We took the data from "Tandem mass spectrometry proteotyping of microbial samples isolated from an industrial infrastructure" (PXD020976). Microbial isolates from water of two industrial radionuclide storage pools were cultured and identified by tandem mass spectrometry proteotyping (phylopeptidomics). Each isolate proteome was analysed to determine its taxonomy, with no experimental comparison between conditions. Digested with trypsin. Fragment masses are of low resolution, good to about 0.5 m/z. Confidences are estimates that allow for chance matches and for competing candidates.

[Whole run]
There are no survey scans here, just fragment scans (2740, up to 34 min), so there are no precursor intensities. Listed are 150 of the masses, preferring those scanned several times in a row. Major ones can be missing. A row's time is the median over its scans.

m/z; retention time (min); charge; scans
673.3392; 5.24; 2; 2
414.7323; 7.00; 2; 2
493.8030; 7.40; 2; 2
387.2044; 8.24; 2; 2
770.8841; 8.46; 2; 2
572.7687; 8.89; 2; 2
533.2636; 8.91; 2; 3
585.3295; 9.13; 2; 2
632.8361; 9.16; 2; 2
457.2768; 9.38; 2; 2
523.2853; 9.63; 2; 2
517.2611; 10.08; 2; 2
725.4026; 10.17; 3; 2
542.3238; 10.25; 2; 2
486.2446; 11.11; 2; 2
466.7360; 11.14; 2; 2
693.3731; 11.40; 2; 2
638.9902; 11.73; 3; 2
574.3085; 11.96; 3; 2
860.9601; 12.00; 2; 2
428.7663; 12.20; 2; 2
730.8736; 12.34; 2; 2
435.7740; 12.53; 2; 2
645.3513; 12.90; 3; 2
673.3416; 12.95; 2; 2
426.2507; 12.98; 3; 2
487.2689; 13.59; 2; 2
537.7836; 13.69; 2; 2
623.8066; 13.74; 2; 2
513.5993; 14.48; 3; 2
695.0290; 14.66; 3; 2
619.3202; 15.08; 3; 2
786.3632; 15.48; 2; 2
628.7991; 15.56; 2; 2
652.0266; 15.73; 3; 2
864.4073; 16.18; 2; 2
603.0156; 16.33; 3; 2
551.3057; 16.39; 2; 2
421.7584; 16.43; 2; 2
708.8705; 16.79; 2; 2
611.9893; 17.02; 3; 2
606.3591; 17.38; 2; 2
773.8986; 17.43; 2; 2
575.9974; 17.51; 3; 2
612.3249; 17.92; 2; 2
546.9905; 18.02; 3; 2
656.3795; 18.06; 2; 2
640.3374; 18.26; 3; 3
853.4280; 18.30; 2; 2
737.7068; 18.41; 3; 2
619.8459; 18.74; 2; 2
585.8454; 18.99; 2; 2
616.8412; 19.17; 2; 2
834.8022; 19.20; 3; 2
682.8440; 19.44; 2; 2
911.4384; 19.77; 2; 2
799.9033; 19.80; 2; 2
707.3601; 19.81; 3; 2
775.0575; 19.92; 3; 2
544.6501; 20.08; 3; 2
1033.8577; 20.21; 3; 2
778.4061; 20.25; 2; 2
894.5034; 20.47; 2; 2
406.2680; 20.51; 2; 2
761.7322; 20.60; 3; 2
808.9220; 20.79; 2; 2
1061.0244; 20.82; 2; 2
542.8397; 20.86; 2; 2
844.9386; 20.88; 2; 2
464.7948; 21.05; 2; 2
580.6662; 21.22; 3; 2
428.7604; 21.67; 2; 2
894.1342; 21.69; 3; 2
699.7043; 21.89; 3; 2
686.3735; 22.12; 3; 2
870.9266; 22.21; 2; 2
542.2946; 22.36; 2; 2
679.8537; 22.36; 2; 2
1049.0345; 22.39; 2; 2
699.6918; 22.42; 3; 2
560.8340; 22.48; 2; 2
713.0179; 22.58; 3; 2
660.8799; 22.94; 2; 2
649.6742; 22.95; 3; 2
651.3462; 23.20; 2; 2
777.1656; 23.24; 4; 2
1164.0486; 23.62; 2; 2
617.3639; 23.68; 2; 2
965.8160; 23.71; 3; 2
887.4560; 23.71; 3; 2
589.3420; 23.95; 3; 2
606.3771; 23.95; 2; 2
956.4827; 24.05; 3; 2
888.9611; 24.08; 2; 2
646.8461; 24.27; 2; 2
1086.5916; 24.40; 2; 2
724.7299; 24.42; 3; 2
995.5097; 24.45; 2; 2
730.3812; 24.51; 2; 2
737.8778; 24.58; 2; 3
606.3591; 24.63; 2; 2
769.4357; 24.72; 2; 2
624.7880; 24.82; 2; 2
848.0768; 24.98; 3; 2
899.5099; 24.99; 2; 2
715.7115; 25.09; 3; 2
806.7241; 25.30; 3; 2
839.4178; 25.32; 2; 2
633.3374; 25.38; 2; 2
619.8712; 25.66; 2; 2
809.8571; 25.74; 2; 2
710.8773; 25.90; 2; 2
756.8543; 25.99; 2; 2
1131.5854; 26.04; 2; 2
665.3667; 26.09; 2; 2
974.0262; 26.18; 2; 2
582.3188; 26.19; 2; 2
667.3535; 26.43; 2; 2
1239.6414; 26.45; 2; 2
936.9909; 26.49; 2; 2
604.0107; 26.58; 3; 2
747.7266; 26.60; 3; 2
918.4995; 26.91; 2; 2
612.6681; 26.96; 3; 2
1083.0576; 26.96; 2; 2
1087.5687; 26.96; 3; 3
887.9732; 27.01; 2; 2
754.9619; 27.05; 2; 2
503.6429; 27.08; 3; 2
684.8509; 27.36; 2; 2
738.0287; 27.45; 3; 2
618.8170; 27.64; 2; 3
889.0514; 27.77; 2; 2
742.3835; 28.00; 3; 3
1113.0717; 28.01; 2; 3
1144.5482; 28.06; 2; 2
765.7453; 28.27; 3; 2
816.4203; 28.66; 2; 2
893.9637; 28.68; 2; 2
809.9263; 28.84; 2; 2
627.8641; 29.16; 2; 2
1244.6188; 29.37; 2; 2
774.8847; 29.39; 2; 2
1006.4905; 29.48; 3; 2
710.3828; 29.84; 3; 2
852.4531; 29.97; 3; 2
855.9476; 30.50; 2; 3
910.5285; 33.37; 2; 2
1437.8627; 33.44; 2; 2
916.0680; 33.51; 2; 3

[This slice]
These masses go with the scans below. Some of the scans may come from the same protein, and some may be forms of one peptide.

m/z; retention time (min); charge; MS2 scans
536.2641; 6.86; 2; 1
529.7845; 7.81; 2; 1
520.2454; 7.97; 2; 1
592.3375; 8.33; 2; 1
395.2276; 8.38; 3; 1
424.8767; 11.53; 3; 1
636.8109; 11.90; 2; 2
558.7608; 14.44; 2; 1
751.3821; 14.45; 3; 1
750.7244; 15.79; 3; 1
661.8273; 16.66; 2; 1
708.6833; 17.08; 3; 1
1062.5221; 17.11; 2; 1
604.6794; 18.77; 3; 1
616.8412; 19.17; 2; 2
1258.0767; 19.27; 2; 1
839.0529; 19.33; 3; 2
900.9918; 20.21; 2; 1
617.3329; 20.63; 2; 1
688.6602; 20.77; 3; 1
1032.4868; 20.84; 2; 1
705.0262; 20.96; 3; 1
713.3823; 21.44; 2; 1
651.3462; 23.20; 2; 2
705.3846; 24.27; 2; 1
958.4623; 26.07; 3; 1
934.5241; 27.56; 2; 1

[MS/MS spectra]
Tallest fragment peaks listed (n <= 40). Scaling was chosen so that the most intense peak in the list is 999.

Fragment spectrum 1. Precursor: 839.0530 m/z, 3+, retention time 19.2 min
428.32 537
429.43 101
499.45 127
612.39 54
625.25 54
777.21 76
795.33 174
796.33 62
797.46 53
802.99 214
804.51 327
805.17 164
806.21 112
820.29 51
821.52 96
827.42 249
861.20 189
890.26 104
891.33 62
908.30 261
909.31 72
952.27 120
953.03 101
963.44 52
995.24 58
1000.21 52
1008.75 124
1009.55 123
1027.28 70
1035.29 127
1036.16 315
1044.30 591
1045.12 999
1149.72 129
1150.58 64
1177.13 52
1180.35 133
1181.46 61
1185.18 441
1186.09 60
Candidate: SYDGSADVISNASC[Carbamidomethyl]TTNC[Carbamidomethyl]LAPLAK (0.90)
Ion assignments:
428.32  y(4)
499.45  y(5)
612.39  y(6)
804.51  y(15)++
861.20  y(16)++
795.33  b(8)
908.30  b(9)
1180.35  b(12)
952.27  b(18)++
1008.75  b(19)++
1044.30  b(20)++
1149.72  b(22)++
1185.18  b(23)++
777.21  b(8)-H2O
890.26  b(9)-H2O
429.43  y(4) 13C
796.33  b(8) 13C
891.33  b(9)-H2O 13C
909.31  b(9) 13C
1181.46  b(12) 13C

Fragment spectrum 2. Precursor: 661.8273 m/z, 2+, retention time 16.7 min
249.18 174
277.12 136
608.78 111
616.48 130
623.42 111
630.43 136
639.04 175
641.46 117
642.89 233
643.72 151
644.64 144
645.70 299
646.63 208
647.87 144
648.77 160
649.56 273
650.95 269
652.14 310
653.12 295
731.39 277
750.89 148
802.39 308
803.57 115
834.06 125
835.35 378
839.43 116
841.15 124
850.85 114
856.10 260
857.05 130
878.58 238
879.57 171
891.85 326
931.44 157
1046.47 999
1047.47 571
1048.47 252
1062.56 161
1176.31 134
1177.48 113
Candidate: YIDEADDLLQK (0.99)
Ion assignments:
616.48  y(5)
731.39  y(6)
802.39  y(7)
931.44  y(8)
1046.47  y(9)
277.12  b(2)
1048.47  b(9)
249.18  a(2)
803.57  y(7) 13C
1047.47  y(9) 13C

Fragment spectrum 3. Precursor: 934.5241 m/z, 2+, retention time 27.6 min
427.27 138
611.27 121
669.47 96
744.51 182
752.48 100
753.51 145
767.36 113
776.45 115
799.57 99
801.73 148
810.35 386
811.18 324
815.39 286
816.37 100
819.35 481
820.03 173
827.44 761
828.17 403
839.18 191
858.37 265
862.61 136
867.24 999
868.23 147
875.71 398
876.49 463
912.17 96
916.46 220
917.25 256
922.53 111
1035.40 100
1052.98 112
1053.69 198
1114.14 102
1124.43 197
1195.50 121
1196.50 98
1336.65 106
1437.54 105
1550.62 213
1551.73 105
Candidate: LTPDVDALDIAANKLSLV (0.99)
Ion assignments:
744.51  y(7)
815.39  y(8)
827.44  y(16)++
427.27  b(4)
1053.69  b(10)
1124.43  b(11)
1195.50  b(12)
1437.54  b(14)
1550.62  b(15)
819.35  b(16)++
875.71  b(17)++
1035.40  b(10)-H2O
816.37  y(8) 13C
1196.50  b(12) 13C
1551.73  b(15) 13C

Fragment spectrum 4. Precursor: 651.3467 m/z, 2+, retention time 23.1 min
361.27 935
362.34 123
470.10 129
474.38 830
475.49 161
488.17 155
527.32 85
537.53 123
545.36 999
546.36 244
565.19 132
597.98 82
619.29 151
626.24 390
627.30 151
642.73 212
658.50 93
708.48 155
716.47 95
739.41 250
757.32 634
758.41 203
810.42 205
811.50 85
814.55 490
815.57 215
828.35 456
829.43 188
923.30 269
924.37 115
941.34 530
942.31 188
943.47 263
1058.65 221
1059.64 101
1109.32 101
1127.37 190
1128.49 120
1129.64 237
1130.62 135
Candidate: TAADEGVLALWR (0.99)
Ion assignments:
361.27  y(2)
474.38  y(3)
545.36  y(4)
658.50  y(5)
814.55  y(7)
943.47  y(8)
1058.65  y(9)
1129.64  y(10)
488.17  b(5)
828.35  b(9)
941.34  b(10)
470.10  b(5)-H2O
626.24  b(7)-H2O
739.41  b(8)-H2O
810.42  b(9)-H2O
527.32  y(4)-H2O or b(6)-H2O
757.32  y(6) or b(8)
362.34  y(2) 13C
475.49  y(3) 13C
546.36  y(4) 13C
627.30  b(7)-H2O 13C
811.50  b(9)-H2O 13C
815.57  y(7) 13C
829.43  b(9) 13C
942.31  b(10) 13C
1059.64  y(9) 13C
1130.62  y(10) 13C

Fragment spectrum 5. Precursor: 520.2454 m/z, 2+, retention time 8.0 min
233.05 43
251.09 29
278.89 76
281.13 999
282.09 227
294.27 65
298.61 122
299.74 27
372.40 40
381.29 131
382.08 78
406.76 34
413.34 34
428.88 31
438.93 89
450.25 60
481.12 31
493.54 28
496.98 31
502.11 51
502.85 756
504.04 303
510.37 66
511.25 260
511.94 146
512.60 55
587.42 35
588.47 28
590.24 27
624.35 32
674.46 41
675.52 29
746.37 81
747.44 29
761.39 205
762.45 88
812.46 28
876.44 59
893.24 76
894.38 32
Candidate: YDSSHGVFK (0.99)
Ion assignments:
450.25  y(4)
587.42  y(5)
674.46  y(6)
761.39  y(7)
381.29  y(7)++
876.44  y(8)
438.93  y(8)++
590.24  b(5)
746.37  b(7)
893.24  b(8)
251.09  a(2)
511.25  precursor-H2O++
747.44  b(7) 13C
762.45  y(7) 13C
894.38  b(8) 13C

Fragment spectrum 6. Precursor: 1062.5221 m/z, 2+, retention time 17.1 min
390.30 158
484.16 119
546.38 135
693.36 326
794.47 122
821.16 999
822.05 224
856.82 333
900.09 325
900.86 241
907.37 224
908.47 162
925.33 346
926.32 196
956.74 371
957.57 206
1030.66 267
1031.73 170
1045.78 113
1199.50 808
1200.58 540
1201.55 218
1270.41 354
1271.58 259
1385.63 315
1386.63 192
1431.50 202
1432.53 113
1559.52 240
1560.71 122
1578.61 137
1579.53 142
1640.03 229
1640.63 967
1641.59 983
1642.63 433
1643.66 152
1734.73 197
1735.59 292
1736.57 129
Candidate: VIISAPSADAPM[Oxidation]YVM[Oxidation]GVNEK (0.99)
Ion assignments:
390.30  y(3)
546.38  y(5)
1199.50  y(10)
1270.41  y(11)
1385.63  y(12)
1640.63  y(15)
821.16  y(15)++
856.82  y(16)++
900.09  y(17)++
956.74  y(18)++
484.16  b(5)
925.33  b(10)
1431.50  b(14)
1578.61  b(15)
1734.73  b(17)
907.37  b(10)-H2O
693.36  y(6) or y(12)++
908.47  b(10)-H2O 13C
926.32  b(10) 13C
1200.58  y(10) 13C
1271.58  y(11) 13C
1386.63  y(12) 13C
1432.53  b(14) 13C
1579.53  b(15) 13C
1641.59  y(15) 13C

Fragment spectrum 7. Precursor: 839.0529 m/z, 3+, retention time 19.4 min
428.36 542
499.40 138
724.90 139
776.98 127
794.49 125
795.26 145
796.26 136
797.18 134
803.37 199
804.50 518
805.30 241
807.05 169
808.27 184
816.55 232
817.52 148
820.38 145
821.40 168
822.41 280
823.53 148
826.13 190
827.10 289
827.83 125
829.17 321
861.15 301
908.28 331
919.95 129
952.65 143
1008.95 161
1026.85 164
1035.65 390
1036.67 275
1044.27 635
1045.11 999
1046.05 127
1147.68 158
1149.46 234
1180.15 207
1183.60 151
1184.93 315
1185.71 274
The same precursor as scan 1 and at about the same time. The peaks in common include that scan's b(19)++, b(20)++, b(22)++, b(23)++, y(4), y(5), y(15)++ and y(16)++.
Candidate: SYDGSADVISNASC[Carbamidomethyl]TTNC[Carbamidomethyl]LAPLAK (0.60)
Ion assignments:
428.36  y(4)
499.40  y(5)
804.50  y(15)++
861.15  y(16)++
795.26  b(8)
908.28  b(9)
952.65  b(18)++
1008.95  b(19)++
1044.27  b(20)++
1149.46  b(22)++
1184.93  b(23)++
1035.65  b(20)-H2O++

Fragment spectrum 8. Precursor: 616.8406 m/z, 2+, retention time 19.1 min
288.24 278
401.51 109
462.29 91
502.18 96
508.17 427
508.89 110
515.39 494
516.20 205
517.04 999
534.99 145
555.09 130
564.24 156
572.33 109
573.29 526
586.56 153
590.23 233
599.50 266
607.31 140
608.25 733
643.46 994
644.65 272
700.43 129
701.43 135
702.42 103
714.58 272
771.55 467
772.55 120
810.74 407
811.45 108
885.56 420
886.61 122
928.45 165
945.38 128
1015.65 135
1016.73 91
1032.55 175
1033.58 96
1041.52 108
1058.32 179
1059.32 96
Candidate: SLFNGAGANILR (0.99)
Ion assignments:
288.24  y(2)
401.51  y(3)
515.39  y(4)
586.56  y(5)
643.46  y(6)
714.58  y(7)
771.55  y(8)
885.56  y(9)
1032.55  y(10)
517.04  y(10)++
462.29  b(4)
590.23  b(6)
945.38  b(10)
1015.65  y(10)-NH3
502.18  b(5)-NH3
572.33  b(6)-H2O
700.43  b(8)-H2O
701.43  b(8)-NH3
928.45  b(10)-NH3
1041.52  b(11)-NH3
573.29  y(11)++ or b(6)-NH3
608.25  precursor-H2O++
516.20  y(4) 13C
644.65  y(6) 13C
772.55  y(8) 13C
886.61  y(9) 13C
1016.73  y(10)-NH3 13C
1033.58  y(10) 13C

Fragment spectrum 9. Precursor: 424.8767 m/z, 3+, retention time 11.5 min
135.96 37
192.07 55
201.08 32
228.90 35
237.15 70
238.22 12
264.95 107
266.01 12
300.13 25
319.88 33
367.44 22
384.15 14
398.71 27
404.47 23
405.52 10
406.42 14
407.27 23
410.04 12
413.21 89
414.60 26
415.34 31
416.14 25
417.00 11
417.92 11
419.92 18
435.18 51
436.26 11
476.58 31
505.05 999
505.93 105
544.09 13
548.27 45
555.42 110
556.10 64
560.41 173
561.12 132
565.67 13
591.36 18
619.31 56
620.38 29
Candidate: YTGIAEC[Carbamidomethyl]FRR (0.95)
Ion assignments:
505.05  y(8)++
555.42  y(9)++
264.95  b(2)
435.18  b(4)
436.26  b(4) 13C

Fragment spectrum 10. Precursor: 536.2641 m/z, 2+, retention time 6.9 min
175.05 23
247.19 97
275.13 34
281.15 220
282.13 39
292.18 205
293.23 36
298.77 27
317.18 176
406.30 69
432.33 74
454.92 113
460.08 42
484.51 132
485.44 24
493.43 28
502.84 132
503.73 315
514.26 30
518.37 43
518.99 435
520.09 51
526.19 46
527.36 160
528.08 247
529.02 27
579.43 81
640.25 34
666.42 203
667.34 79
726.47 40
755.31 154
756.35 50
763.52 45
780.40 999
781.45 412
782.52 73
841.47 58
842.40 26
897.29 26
Candidate: YKNSFDAAR (0.99)
Ion assignments:
175.05  y(1)
317.18  y(3)
432.33  y(4)
579.43  y(5)
666.42  y(6)
780.40  y(7)
454.92  y(8)++
292.18  b(2)
406.30  b(3)
493.43  b(4)
247.19  b(4)++
640.25  b(5)
755.31  b(6)
281.15  y(5)-H2O++
275.13  b(2)-NH3
527.36  precursor-H2O++
528.08  precursor-NH3++
667.34  y(6) 13C
756.35  b(6) 13C
781.45  y(7) 13C

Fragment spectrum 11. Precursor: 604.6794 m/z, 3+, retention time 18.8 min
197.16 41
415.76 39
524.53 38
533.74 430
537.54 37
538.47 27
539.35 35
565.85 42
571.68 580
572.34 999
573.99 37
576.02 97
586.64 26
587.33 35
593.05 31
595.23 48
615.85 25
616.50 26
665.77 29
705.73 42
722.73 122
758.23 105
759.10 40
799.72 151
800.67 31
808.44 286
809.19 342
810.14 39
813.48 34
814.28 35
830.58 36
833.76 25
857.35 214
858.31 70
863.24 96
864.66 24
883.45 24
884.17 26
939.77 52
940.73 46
Candidate: VPTANVSVVDLTARLEK (0.99)
Ion assignments:
830.58  y(7)
415.76  y(7)++
572.34  y(10)++
615.85  y(11)++
722.73  y(13)++
758.23  y(14)++
808.44  y(15)++
857.35  y(16)++
571.68  y(16)+++
197.16  b(2)
833.76  b(16)++
813.48  y(7)-NH3
799.72  y(15)-H2O++

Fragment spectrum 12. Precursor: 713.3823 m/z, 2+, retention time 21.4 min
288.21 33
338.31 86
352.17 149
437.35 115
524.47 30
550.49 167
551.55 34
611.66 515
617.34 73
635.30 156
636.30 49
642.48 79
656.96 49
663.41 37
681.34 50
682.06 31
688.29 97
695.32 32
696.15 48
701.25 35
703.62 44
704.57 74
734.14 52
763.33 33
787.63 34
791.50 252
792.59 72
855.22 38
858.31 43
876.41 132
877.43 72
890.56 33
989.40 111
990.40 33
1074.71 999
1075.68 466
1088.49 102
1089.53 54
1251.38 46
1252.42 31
Candidate: GFM[Oxidation]PSVAGIIVYR (0.99)
Ion assignments:
338.31  y(2)
437.35  y(3)
550.49  y(4)
663.41  y(5)
791.50  y(7)
890.56  y(8)
1074.71  y(10)
611.66  y(11)++
352.17  b(3)
635.30  b(6)
763.33  b(8)
876.41  b(9)
989.40  b(10)
1088.49  b(11)
617.34  b(6)-H2O
688.29  b(7)-H2O
858.31  b(9)-H2O
704.57  precursor-H2O++
551.55  y(4) 13C
636.30  b(6) 13C
792.59  y(7) 13C
877.43  b(9) 13C
990.40  b(10) 13C
1075.68  y(10) 13C
1089.53  b(11) 13C

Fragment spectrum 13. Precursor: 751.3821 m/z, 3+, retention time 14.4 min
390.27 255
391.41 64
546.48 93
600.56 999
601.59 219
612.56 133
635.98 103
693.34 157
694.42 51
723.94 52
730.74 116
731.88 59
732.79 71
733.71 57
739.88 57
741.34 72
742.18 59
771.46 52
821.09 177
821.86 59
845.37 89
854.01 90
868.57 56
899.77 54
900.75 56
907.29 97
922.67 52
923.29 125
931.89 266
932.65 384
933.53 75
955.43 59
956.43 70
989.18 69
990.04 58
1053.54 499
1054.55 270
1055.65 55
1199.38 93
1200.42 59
Relative to scan 6, the neutral mass is about 128.09 Da heavier. The peaks in common include that scan's y(3), y(5), y(10), y(15)++ and y(18)++. Shifted by that mass: that scan's b(5) to 612.56 (b(6) here).
Candidate: KVIISAPSADAPM[Oxidation]YVM[Oxidation]GVNEK (0.99)
Ion assignments:
390.27  y(3)
546.48  y(5)
693.34  y(6)
955.43  y(8)
1199.38  y(10)
600.56  y(10)++
635.98  y(11)++
821.09  y(15)++
956.43  y(18)++
612.56  b(6)
730.74  b(14)++
854.01  b(16)++
931.89  b(18)++
989.18  b(19)++
771.46  b(15)-H2O++
923.29  b(18)-H2O++
845.37  b(16)-H2O++ or b(16)-NH3++
1053.54  b(11) or b(20)++
391.41  y(3) 13C
694.42  y(6) 13C
1200.42  y(10) 13C

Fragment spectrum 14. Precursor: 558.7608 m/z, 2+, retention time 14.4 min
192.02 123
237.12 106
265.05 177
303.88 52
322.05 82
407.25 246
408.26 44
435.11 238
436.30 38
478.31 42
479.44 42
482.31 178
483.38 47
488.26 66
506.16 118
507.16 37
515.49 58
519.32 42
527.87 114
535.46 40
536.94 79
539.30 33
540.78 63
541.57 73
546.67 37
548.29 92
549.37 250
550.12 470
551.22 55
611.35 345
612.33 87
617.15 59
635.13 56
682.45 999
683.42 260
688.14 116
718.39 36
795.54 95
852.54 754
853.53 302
Candidate: YTGIAEC[Carbamidomethyl]FR (0.99)
Ion assignments:
482.31  y(3)
611.35  y(4)
682.45  y(5)
852.54  y(7)
265.05  b(2)
435.11  b(4)
506.16  b(5)
488.26  b(5)-H2O
237.12  a(2)
407.25  a(4)
478.31  a(5)
322.05  b(3) or y(2)
795.54  y(6) or b(7)
550.12  precursor-H2O++
436.30  b(4) 13C
483.38  y(3) 13C
507.16  b(5) 13C
612.33  y(4) 13C
683.42  y(5) 13C
853.53  y(7) 13C

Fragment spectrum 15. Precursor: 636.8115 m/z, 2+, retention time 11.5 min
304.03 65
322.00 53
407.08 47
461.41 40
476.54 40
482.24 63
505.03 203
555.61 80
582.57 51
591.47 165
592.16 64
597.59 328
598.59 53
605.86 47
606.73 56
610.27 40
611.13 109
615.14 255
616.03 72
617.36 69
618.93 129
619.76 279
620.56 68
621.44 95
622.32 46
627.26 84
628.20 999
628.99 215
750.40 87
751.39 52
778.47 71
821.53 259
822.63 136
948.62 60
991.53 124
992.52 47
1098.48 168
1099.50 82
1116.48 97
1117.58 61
Relative to scan 14, the neutral mass is about 156.10 Da heavier. Recurring here: that scan's y(3) and y(4). Shifted by that mass: scan 14's b(4) to 591.47 (b(5) here).
Candidate: RYTGIAEC[Carbamidomethyl]FR (0.99)
Ion assignments:
322.00  y(2)
482.24  y(3)
611.13  y(4)
1116.48  y(9)
591.47  b(5)
1098.48  b(9)
304.03  y(2)-H2O
778.47  y(6)-NH3
628.20  precursor-H2O++
1099.50  b(9) 13C
1117.58  y(9) 13C

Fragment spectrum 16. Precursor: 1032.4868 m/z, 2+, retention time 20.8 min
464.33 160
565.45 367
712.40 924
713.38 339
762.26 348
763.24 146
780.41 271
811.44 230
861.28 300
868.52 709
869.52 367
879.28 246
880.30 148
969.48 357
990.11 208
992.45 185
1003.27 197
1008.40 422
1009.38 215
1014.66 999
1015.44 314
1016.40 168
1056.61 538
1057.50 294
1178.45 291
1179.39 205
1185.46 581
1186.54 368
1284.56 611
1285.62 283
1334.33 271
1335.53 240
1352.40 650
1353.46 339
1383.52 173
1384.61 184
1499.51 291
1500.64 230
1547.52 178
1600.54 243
Candidate: ETSAEYVVESTGVFTTTDK (0.99)
Ion assignments:
464.33  y(4)
565.45  y(5)
712.40  y(6)
811.44  y(7)
868.52  y(8)
969.48  y(9)
1056.61  y(10)
1185.46  y(11)
1284.56  y(12)
1383.52  y(13)
780.41  b(7)
879.28  b(8)
1008.40  b(9)
1352.40  b(13)
1499.51  b(14)
1600.54  b(15)
762.26  b(7)-H2O
861.28  b(8)-H2O
1178.45  b(11)-H2O
713.38  y(6) 13C
763.24  b(7)-H2O 13C
869.52  y(8) 13C
880.30  b(8) 13C
1009.38  b(9) 13C
1057.50  y(10) 13C
1179.39  b(11)-H2O 13C
1186.54  y(11) 13C
1285.62  y(12) 13C
1353.46  b(13) 13C
1384.61  y(13) 13C
1500.64  b(14) 13C

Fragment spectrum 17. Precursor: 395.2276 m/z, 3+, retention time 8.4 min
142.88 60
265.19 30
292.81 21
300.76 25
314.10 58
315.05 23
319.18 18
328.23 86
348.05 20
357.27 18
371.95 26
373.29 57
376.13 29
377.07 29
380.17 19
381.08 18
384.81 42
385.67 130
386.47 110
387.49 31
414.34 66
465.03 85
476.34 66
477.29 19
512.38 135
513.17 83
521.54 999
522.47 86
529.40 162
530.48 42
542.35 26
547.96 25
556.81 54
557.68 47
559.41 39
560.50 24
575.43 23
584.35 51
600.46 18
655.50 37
Candidate: AAIKEAADGPLK (0.99)
Ion assignments:
357.27  y(3)
529.40  y(5)
600.46  y(6)
300.76  y(6)++
465.03  y(9)++
521.54  y(10)++
556.81  y(11)++
584.35  b(6)
655.50  b(7)
328.23  b(7)++
385.67  b(8)++
512.38  y(5)-NH3 or y(10)-H2O++
530.48  y(5) 13C

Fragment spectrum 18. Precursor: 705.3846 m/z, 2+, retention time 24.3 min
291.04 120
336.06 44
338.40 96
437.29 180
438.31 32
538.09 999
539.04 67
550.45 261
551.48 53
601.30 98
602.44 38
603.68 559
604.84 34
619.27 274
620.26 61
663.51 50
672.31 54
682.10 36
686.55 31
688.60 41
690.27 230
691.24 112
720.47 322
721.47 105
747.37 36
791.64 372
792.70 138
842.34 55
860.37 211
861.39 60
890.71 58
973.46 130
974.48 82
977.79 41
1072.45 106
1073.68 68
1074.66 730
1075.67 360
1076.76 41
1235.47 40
Relative to scan 12, the neutral mass is about 16.00 Da lighter. The peaks in common include that scan's y(2), y(3), y(4), y(5), y(7), y(8) and y(10). Moved by the same mass: that scan's b(3) to 336.06, b(6) to 619.27, b(8) to 747.37, b(9) to 860.37, b(10) to 973.46.
Candidate: GFMPSVAGIIVYR (0.99)
Ion assignments:
338.40  y(2)
437.29  y(3)
550.45  y(4)
663.51  y(5)
720.47  y(6)
791.64  y(7)
890.71  y(8)
977.79  y(9)
1074.66  y(10)
538.09  y(10)++
603.68  y(11)++
336.06  b(3)
619.27  b(6)
690.27  b(7)
747.37  b(8)
860.37  b(9)
973.46  b(10)
1072.45  b(11)
601.30  b(6)-H2O
672.31  b(7)-H2O
842.34  b(9)-H2O
438.31  y(3) 13C
551.48  y(4) 13C
602.44  b(6)-H2O 13C
620.26  b(6) 13C
691.24  b(7) 13C
721.47  y(6) 13C
792.70  y(7) 13C
861.39  b(9) 13C
974.48  b(10) 13C
1075.67  y(10) 13C

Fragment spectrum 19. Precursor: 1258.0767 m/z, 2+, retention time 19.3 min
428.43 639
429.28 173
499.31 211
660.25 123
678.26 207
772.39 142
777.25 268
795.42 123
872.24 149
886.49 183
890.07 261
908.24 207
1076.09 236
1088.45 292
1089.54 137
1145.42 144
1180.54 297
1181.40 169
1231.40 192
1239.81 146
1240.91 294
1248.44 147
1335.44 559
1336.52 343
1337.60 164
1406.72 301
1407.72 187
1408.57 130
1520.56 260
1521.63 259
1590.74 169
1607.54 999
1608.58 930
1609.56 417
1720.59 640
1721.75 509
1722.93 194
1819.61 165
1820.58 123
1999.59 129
The same neutral mass as scan 1, at another charge and at about the same time. The peaks in common include scan 1's b(9), b(12), y(4) and y(5).
Candidate: SYDGSADVISNASC[Carbamidomethyl]TTNC[Carbamidomethyl]LAPLAK (0.99)
Ion assignments:
428.43  y(4)
499.31  y(5)
772.39  y(7)
886.49  y(8)
1088.45  y(10)
1248.44  y(11)
1335.44  y(12)
1406.72  y(13)
1520.56  y(14)
1607.54  y(15)
1720.59  y(16)
1819.61  y(17)
908.24  b(9)
1180.54  b(12)
1231.40  y(11)-NH3
1590.74  y(15)-NH3
678.26  b(7)-H2O
777.25  b(8)-H2O
1999.59  b(19)-NH3
795.42  b(8) or y(15)-H2O++
429.28  y(4) 13C
1089.54  y(10) 13C
1181.40  b(12) 13C
1336.52  y(12) 13C
1407.72  y(13) 13C
1521.63  y(14) 13C
1608.58  y(15) 13C
1721.75  y(16) 13C
1820.58  y(17) 13C

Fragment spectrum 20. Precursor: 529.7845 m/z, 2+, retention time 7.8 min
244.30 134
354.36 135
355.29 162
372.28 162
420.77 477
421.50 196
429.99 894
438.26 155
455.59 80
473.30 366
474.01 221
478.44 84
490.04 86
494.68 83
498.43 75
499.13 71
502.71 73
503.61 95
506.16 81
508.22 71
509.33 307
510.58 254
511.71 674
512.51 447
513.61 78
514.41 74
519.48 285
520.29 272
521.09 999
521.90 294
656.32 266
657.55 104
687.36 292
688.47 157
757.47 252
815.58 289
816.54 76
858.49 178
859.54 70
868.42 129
Candidate: LSTTFHQPK (0.99)
Ion assignments:
244.30  y(2)
372.28  y(3)
509.33  y(4)
656.32  y(5)
757.47  y(6)
858.49  y(7)
429.99  y(7)++
473.30  y(8)++
687.36  b(6)
815.58  b(7)
355.29  y(3)-NH3
420.77  y(7)-H2O++
521.09  precursor-H2O++
688.47  b(6) 13C
816.54  b(7) 13C
859.54  y(7) 13C

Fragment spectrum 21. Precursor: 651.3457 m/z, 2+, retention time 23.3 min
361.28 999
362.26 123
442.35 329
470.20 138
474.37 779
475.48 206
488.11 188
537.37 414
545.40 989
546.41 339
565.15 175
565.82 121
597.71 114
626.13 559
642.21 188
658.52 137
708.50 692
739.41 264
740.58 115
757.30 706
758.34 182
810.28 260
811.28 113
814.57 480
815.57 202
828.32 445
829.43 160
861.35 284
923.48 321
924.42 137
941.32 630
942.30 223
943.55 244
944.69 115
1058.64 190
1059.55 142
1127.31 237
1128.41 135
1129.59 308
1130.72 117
Same precursor as scan 4 and at about the same time. Recurring here: that scan's y(2), y(3), y(4), y(5), y(7), y(8), y(9) and y(10).
Candidate: TAADEGVLALWR (0.99)
Ion assignments:
361.28  y(2)
474.37  y(3)
545.40  y(4)
658.52  y(5)
814.57  y(7)
943.55  y(8)
1058.64  y(9)
1129.59  y(10)
488.11  b(5)
828.32  b(9)
941.32  b(10)
470.20  b(5)-H2O
739.41  b(8)-H2O
810.28  b(9)-H2O
923.48  b(10)-H2O
757.30  y(6) or b(8)
642.21  precursor-H2O++
362.26  y(2) 13C
475.48  y(3) 13C
546.41  y(4) 13C
740.58  b(8)-H2O 13C
811.28  b(9)-H2O 13C
815.57  y(7) 13C
829.43  b(9) 13C
924.42  b(10)-H2O 13C
942.30  b(10) 13C
944.69  y(8) 13C
1059.55  y(9) 13C
1130.72  y(10) 13C

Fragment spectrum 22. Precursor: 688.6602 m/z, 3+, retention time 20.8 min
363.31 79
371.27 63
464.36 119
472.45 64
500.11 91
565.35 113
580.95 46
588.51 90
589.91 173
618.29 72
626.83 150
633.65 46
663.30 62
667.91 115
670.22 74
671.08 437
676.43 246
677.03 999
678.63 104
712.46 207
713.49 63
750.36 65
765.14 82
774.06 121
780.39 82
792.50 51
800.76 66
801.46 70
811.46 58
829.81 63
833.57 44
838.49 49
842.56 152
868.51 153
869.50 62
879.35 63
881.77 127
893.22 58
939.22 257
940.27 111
Same neutral mass as scan 16, in a different charge state and at about the same time. Shared peaks include scan 16's b(7), b(8), y(4), y(5), y(6), y(7) and y(8).
Candidate: ETSAEYVVESTGVFTTTDK (0.99)
Ion assignments:
363.31  y(3)
464.36  y(4)
565.35  y(5)
712.46  y(6)
811.46  y(7)
868.51  y(8)
774.06  y(14)++
838.49  y(15)++
780.39  b(7)
879.35  b(8)
677.03  b(13)++
750.36  b(14)++
765.14  y(14)-H2O++
371.27  b(4)-H2O
663.30  b(6)-H2O
589.91  b(11)-H2O++
667.91  b(13)-H2O++
842.56  b(16)-H2O++
713.49  y(6) 13C
869.50  y(8) 13C

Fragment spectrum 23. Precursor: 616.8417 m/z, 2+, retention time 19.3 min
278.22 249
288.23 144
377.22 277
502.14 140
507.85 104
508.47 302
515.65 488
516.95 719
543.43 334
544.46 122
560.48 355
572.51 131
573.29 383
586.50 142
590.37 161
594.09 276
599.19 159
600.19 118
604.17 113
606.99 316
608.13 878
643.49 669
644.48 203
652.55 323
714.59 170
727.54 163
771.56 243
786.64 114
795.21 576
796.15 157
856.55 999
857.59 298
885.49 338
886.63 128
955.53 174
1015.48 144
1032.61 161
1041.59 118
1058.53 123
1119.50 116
The same precursor as scan 8 and at about the same time. Recurring here: scan 8's y(2), y(5), y(6), y(7), y(8), y(9), y(10) and y(10)++.
Candidate: SLFNGAGANILR (0.99)
Ion assignments:
288.23  y(2)
586.50  y(5)
643.49  y(6)
714.59  y(7)
771.56  y(8)
885.49  y(9)
1032.61  y(10)
516.95  y(10)++
590.37  b(6)
1058.53  b(11)
1041.59  b(11)-NH3
573.29  y(11)++ or b(6)-NH3
608.13  precursor-H2O++
644.48  y(6) 13C
886.63  y(9) 13C

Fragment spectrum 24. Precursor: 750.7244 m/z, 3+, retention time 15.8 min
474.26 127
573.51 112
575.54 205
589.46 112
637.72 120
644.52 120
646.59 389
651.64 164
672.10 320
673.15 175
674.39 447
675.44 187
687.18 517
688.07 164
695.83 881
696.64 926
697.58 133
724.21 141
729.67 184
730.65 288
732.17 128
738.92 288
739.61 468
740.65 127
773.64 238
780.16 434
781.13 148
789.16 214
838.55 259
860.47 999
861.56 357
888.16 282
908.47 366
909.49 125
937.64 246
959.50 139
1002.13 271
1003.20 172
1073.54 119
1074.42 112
Candidate: LTGM[Oxidation]SM[Oxidation]RVPTANVSVVDLTAR (0.90)
Ion assignments:
674.39  y(6)
860.47  y(8)
959.50  y(9)
1073.54  y(10)
672.10  y(13)++
908.47  b(8)
589.46  b(11)++
646.59  b(12)++
695.83  b(13)++
739.61  b(14)++
789.16  b(15)++
838.55  b(16)++
780.16  b(15)-H2O++
675.44  y(6) 13C
861.56  y(8) 13C
909.49  b(8) 13C

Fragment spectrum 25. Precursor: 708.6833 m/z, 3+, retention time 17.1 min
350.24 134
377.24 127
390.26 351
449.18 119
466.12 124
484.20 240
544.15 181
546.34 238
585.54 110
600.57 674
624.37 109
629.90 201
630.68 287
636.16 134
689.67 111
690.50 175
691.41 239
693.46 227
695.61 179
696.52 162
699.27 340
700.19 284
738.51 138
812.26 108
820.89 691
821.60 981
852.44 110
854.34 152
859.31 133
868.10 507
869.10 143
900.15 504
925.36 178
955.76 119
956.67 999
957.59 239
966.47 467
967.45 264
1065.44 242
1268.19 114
The same neutral mass as scan 6, in a different charge state and at about the same time. Recurring here: scan 6's b(5), y(3), y(5), y(15)++, y(17)++ and y(18)++.
Candidate: VIISAPSADAPM[Oxidation]YVM[Oxidation]GVNEK (0.90)
Ion assignments:
390.26  y(3)
546.34  y(5)
600.57  y(10)++
636.16  y(11)++
820.89  y(15)++
900.15  y(17)++
956.67  y(18)++
484.20  b(5)
854.34  b(9)
585.54  b(12)++
868.10  b(17)++
693.46  y(12)++ or y(6)
925.36  b(10) or b(18)++

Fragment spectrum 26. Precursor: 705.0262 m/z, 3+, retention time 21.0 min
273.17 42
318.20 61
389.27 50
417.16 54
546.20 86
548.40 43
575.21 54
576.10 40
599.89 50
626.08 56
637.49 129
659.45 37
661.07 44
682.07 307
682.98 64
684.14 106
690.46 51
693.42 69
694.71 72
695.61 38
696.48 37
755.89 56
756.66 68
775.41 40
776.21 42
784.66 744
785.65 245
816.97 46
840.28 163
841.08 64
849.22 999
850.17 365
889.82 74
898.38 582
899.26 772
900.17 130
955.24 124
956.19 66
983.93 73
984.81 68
Candidate: FGIVEGLM[Oxidation]TTIHSYTATQK (0.99)
Ion assignments:
548.40  y(5)
626.08  y(11)++
755.89  y(13)++
784.66  y(14)++
849.22  y(15)++
898.38  y(16)++
955.24  y(17)++
637.49  y(17)+++
318.20  b(3)
417.16  b(4)
546.20  b(5)
840.28  y(15)-H2O++ or y(15)-NH3++

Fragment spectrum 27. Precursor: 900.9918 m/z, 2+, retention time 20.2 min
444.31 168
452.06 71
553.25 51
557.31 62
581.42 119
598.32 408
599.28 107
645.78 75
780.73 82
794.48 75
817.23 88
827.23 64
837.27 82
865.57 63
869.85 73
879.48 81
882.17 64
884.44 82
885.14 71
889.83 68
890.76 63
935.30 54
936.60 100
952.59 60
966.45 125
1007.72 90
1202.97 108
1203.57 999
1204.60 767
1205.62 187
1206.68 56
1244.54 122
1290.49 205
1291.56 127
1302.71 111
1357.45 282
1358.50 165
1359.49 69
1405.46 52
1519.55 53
Candidate: AAVEQVPVASYELPLSK (0.99)
Ion assignments:
444.31  y(4)
557.31  y(5)
936.60  y(8)
1007.72  y(9)
1203.57  y(11)
1302.71  y(12)
780.73  y(14)++
598.32  b(6)
794.48  b(8)
952.59  b(10)
1244.54  b(12)
581.42  b(6)-NH3
935.30  b(10)-NH3
599.28  b(6) 13C
1204.60  y(11) 13C

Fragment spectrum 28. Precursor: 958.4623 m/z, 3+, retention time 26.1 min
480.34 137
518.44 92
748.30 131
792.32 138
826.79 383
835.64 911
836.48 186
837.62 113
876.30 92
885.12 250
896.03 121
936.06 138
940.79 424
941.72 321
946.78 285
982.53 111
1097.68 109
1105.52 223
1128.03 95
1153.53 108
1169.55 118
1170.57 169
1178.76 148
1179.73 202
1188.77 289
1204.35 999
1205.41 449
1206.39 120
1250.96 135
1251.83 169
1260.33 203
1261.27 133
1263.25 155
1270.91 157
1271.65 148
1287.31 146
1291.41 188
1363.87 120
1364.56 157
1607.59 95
Candidate: GILGYTEDEIVSTDLNGNTNSSIFDAK (0.60)
Ion assignments:
480.34  y(4)
982.53  y(9)
1153.53  y(11)
748.30  y(14)++
946.78  b(18)++
1097.68  b(21)++
1270.91  b(24)++
1364.56  b(26)++
1188.77  b(23)-H2O++

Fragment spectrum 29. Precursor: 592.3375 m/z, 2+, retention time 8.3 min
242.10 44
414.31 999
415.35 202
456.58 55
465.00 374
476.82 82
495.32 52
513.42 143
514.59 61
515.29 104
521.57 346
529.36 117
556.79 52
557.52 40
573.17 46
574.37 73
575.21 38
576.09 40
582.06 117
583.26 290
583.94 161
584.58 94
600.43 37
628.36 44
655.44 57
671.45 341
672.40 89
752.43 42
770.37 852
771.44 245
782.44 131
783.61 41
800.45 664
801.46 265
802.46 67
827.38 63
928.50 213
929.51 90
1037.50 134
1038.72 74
The same neutral mass as scan 17, at another charge and at about the same time. The peaks in common include scan 17's b(7), y(5), y(6), y(9)++, y(10)++ and y(11)++.
Candidate: AAIKEAADGPLK (0.99)
Ion assignments:
414.31  y(4)
529.36  y(5)
600.43  y(6)
671.45  y(7)
800.45  y(8)
928.50  y(9)
465.00  y(9)++
521.57  y(10)++
556.79  y(11)++
513.42  b(5)
655.44  b(7)
770.37  b(8)
827.38  b(9)
1037.50  b(11)
242.10  y(2)-H2O
782.44  y(8)-H2O
495.32  b(5)-H2O
752.43  b(8)-H2O
415.35  y(4) 13C
514.59  b(5) 13C
672.40  y(7) 13C
771.44  b(8) 13C
783.61  y(8)-H2O 13C
801.46  y(8) 13C
929.51  y(9) 13C

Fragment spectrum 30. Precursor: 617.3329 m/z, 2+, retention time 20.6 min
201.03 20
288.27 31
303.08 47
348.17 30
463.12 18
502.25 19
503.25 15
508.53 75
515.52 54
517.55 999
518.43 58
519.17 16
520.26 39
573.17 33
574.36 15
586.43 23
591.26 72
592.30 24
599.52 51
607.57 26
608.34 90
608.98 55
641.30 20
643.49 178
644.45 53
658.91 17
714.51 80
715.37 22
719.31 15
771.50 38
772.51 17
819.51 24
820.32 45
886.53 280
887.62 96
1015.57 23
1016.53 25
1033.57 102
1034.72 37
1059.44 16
Compared with scan 23, the neutral mass is about 0.98 Da heavier. Recurring here: that scan's y(2), y(5), y(6), y(7) and y(8).
Candidate: SLFN[Deamidated]GAGANILR (0.98)
Ion assignments:
288.27  y(2)
515.52  y(4)
586.43  y(5)
643.49  y(6)
714.51  y(7)
771.50  y(8)
886.53  y(9)
1033.57  y(10)
517.55  y(10)++
201.03  b(2)
348.17  b(3)
520.26  b(5)
591.26  b(6)
719.31  b(8)
1015.57  y(10)-H2O
1016.53  y(10)-NH3
502.25  b(5)-H2O
608.34  precursor-H2O++
592.30  b(6) 13C
644.45  y(6) 13C
715.37  y(7) 13C
772.51  y(8) 13C
887.62  y(9) 13C
1034.72  y(10) 13C

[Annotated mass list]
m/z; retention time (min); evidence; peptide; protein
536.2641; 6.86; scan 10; YKNSFDAAR; ADP/ATP translocase (A0A168C705)
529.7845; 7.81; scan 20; LSTTFHQPK; 60S ribosomal protein L23 (A0A168CX62)
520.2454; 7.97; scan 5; YDSSHGVFK; Glyceraldehyde-3-phosphate dehydrogenase (A0A168IPQ0)
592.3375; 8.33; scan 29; AAIKEAADGPLK; Glyceraldehyde-3-phosphate dehydrogenase (A0A168IPQ0)
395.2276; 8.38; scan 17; AAIKEAADGPLK; Glyceraldehyde-3-phosphate dehydrogenase (A0A168IPQ0)
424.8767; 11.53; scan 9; YTGIAEC[Carbamidomethyl]FRR; ADP/ATP translocase (A0A168C705)
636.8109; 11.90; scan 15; RYTGIAEC[Carbamidomethyl]FR; ADP/ATP translocase (A0A168C705)
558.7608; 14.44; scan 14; YTGIAEC[Carbamidomethyl]FR; ADP/ATP translocase (A0A168C705)
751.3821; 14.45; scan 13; KVIISAPSADAPM[Oxidation]YVM[Oxidation]GVNEK; Glyceraldehyde-3-phosphate dehydrogenase (A0A168IPQ0)
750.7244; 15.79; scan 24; LTGM[Oxidation]SM[Oxidation]RVPTANVSVVDLTAR; Glyceraldehyde-3-phosphate dehydrogenase (A0A168IPQ0)
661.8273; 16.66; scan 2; YIDEADDLLQK; Acetyl-CoA carboxylase (A0A168CRH4)
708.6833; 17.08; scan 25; VIISAPSADAPM[Oxidation]YVM[Oxidation]GVNEK; Glyceraldehyde-3-phosphate dehydrogenase (A0A168IPQ0)
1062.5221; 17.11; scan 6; VIISAPSADAPM[Oxidation]YVM[Oxidation]GVNEK; Glyceraldehyde-3-phosphate dehydrogenase (A0A168IPQ0)
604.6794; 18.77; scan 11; VPTANVSVVDLTARLEK; Glyceraldehyde-3-phosphate dehydrogenase (A0A168IPQ0)
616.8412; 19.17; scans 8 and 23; SLFNGAGANILR; ADP/ATP translocase (A0A168C705)
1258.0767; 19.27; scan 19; SYDGSADVISNASC[Carbamidomethyl]TTNC[Carbamidomethyl]LAPLAK; Glyceraldehyde-3-phosphate dehydrogenase (A0A168IPQ0)
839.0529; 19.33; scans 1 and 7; SYDGSADVISNASC[Carbamidomethyl]TTNC[Carbamidomethyl]LAPLAK; Glyceraldehyde-3-phosphate dehydrogenase (A0A168IPQ0)
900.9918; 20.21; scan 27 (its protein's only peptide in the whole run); AAVEQVPVASYELPLSK; 3-methyl-2-oxobutanoate dehydrogenase (2-methylpropanoyl-transferring) (A0A168EY51) (rests on one peptide)
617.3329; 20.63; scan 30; SLFN[Deamidated]GAGANILR; ADP/ATP translocase (A0A168C705)
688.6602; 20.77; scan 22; ETSAEYVVESTGVFTTTDK; Glyceraldehyde-3-phosphate dehydrogenase (A0A168IPQ0)
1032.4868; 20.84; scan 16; ETSAEYVVESTGVFTTTDK; Glyceraldehyde-3-phosphate dehydrogenase (A0A168IPQ0)
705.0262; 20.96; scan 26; FGIVEGLM[Oxidation]TTIHSYTATQK; Glyceraldehyde-3-phosphate dehydrogenase (A0A168IPQ0)
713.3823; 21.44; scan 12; GFM[Oxidation]PSVAGIIVYR; ADP/ATP translocase (A0A168C705)
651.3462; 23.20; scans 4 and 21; TAADEGVLALWR; ADP/ATP translocase (A0A168C705)
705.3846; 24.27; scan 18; GFMPSVAGIIVYR; ADP/ATP translocase (A0A168C705)
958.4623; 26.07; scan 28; GILGYTEDEIVSTDLNGNTNSSIFDAK (uncertain); Glyceraldehyde-3-phosphate dehydrogenase (A0A168IPQ0), if the peptide is right
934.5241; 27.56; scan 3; LTPDVDALDIAANKLSLV; 60S ribosomal protein L23 (A0A168CX62)

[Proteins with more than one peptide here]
- Scans 1, 5, 6, 11, 13, 16, 17, 19, 22, 24, 25, 26 and 29: 9 peptides of Glyceraldehyde-3-phosphate dehydrogenase (LEL_03001, A0A168IPQ0, Akanthomyces lecanii). These scans cover residues 49-57, 89-107, 118-162, 168-186, 228-251 and 260-271 of its 338 residues. Scans 7 and 28 may belong here too.
- Scans 3 and 20: 2 peptides of 60S ribosomal protein L23 (LEL_09136, A0A168CX62, Akanthomyces lecanii). These scans cover residues 59-67 and 157-174 of its 174 residues.
- Scans 4, 8, 9, 10, 12, 14, 15, 18, 21, 23 and 30: 7 peptides of ADP/ATP translocase (LEL_09611, A0A168C705, Akanthomyces lecanii). These scans cover residues 57-79, 184-196, 257-265 and 275-286 of its 314 residues.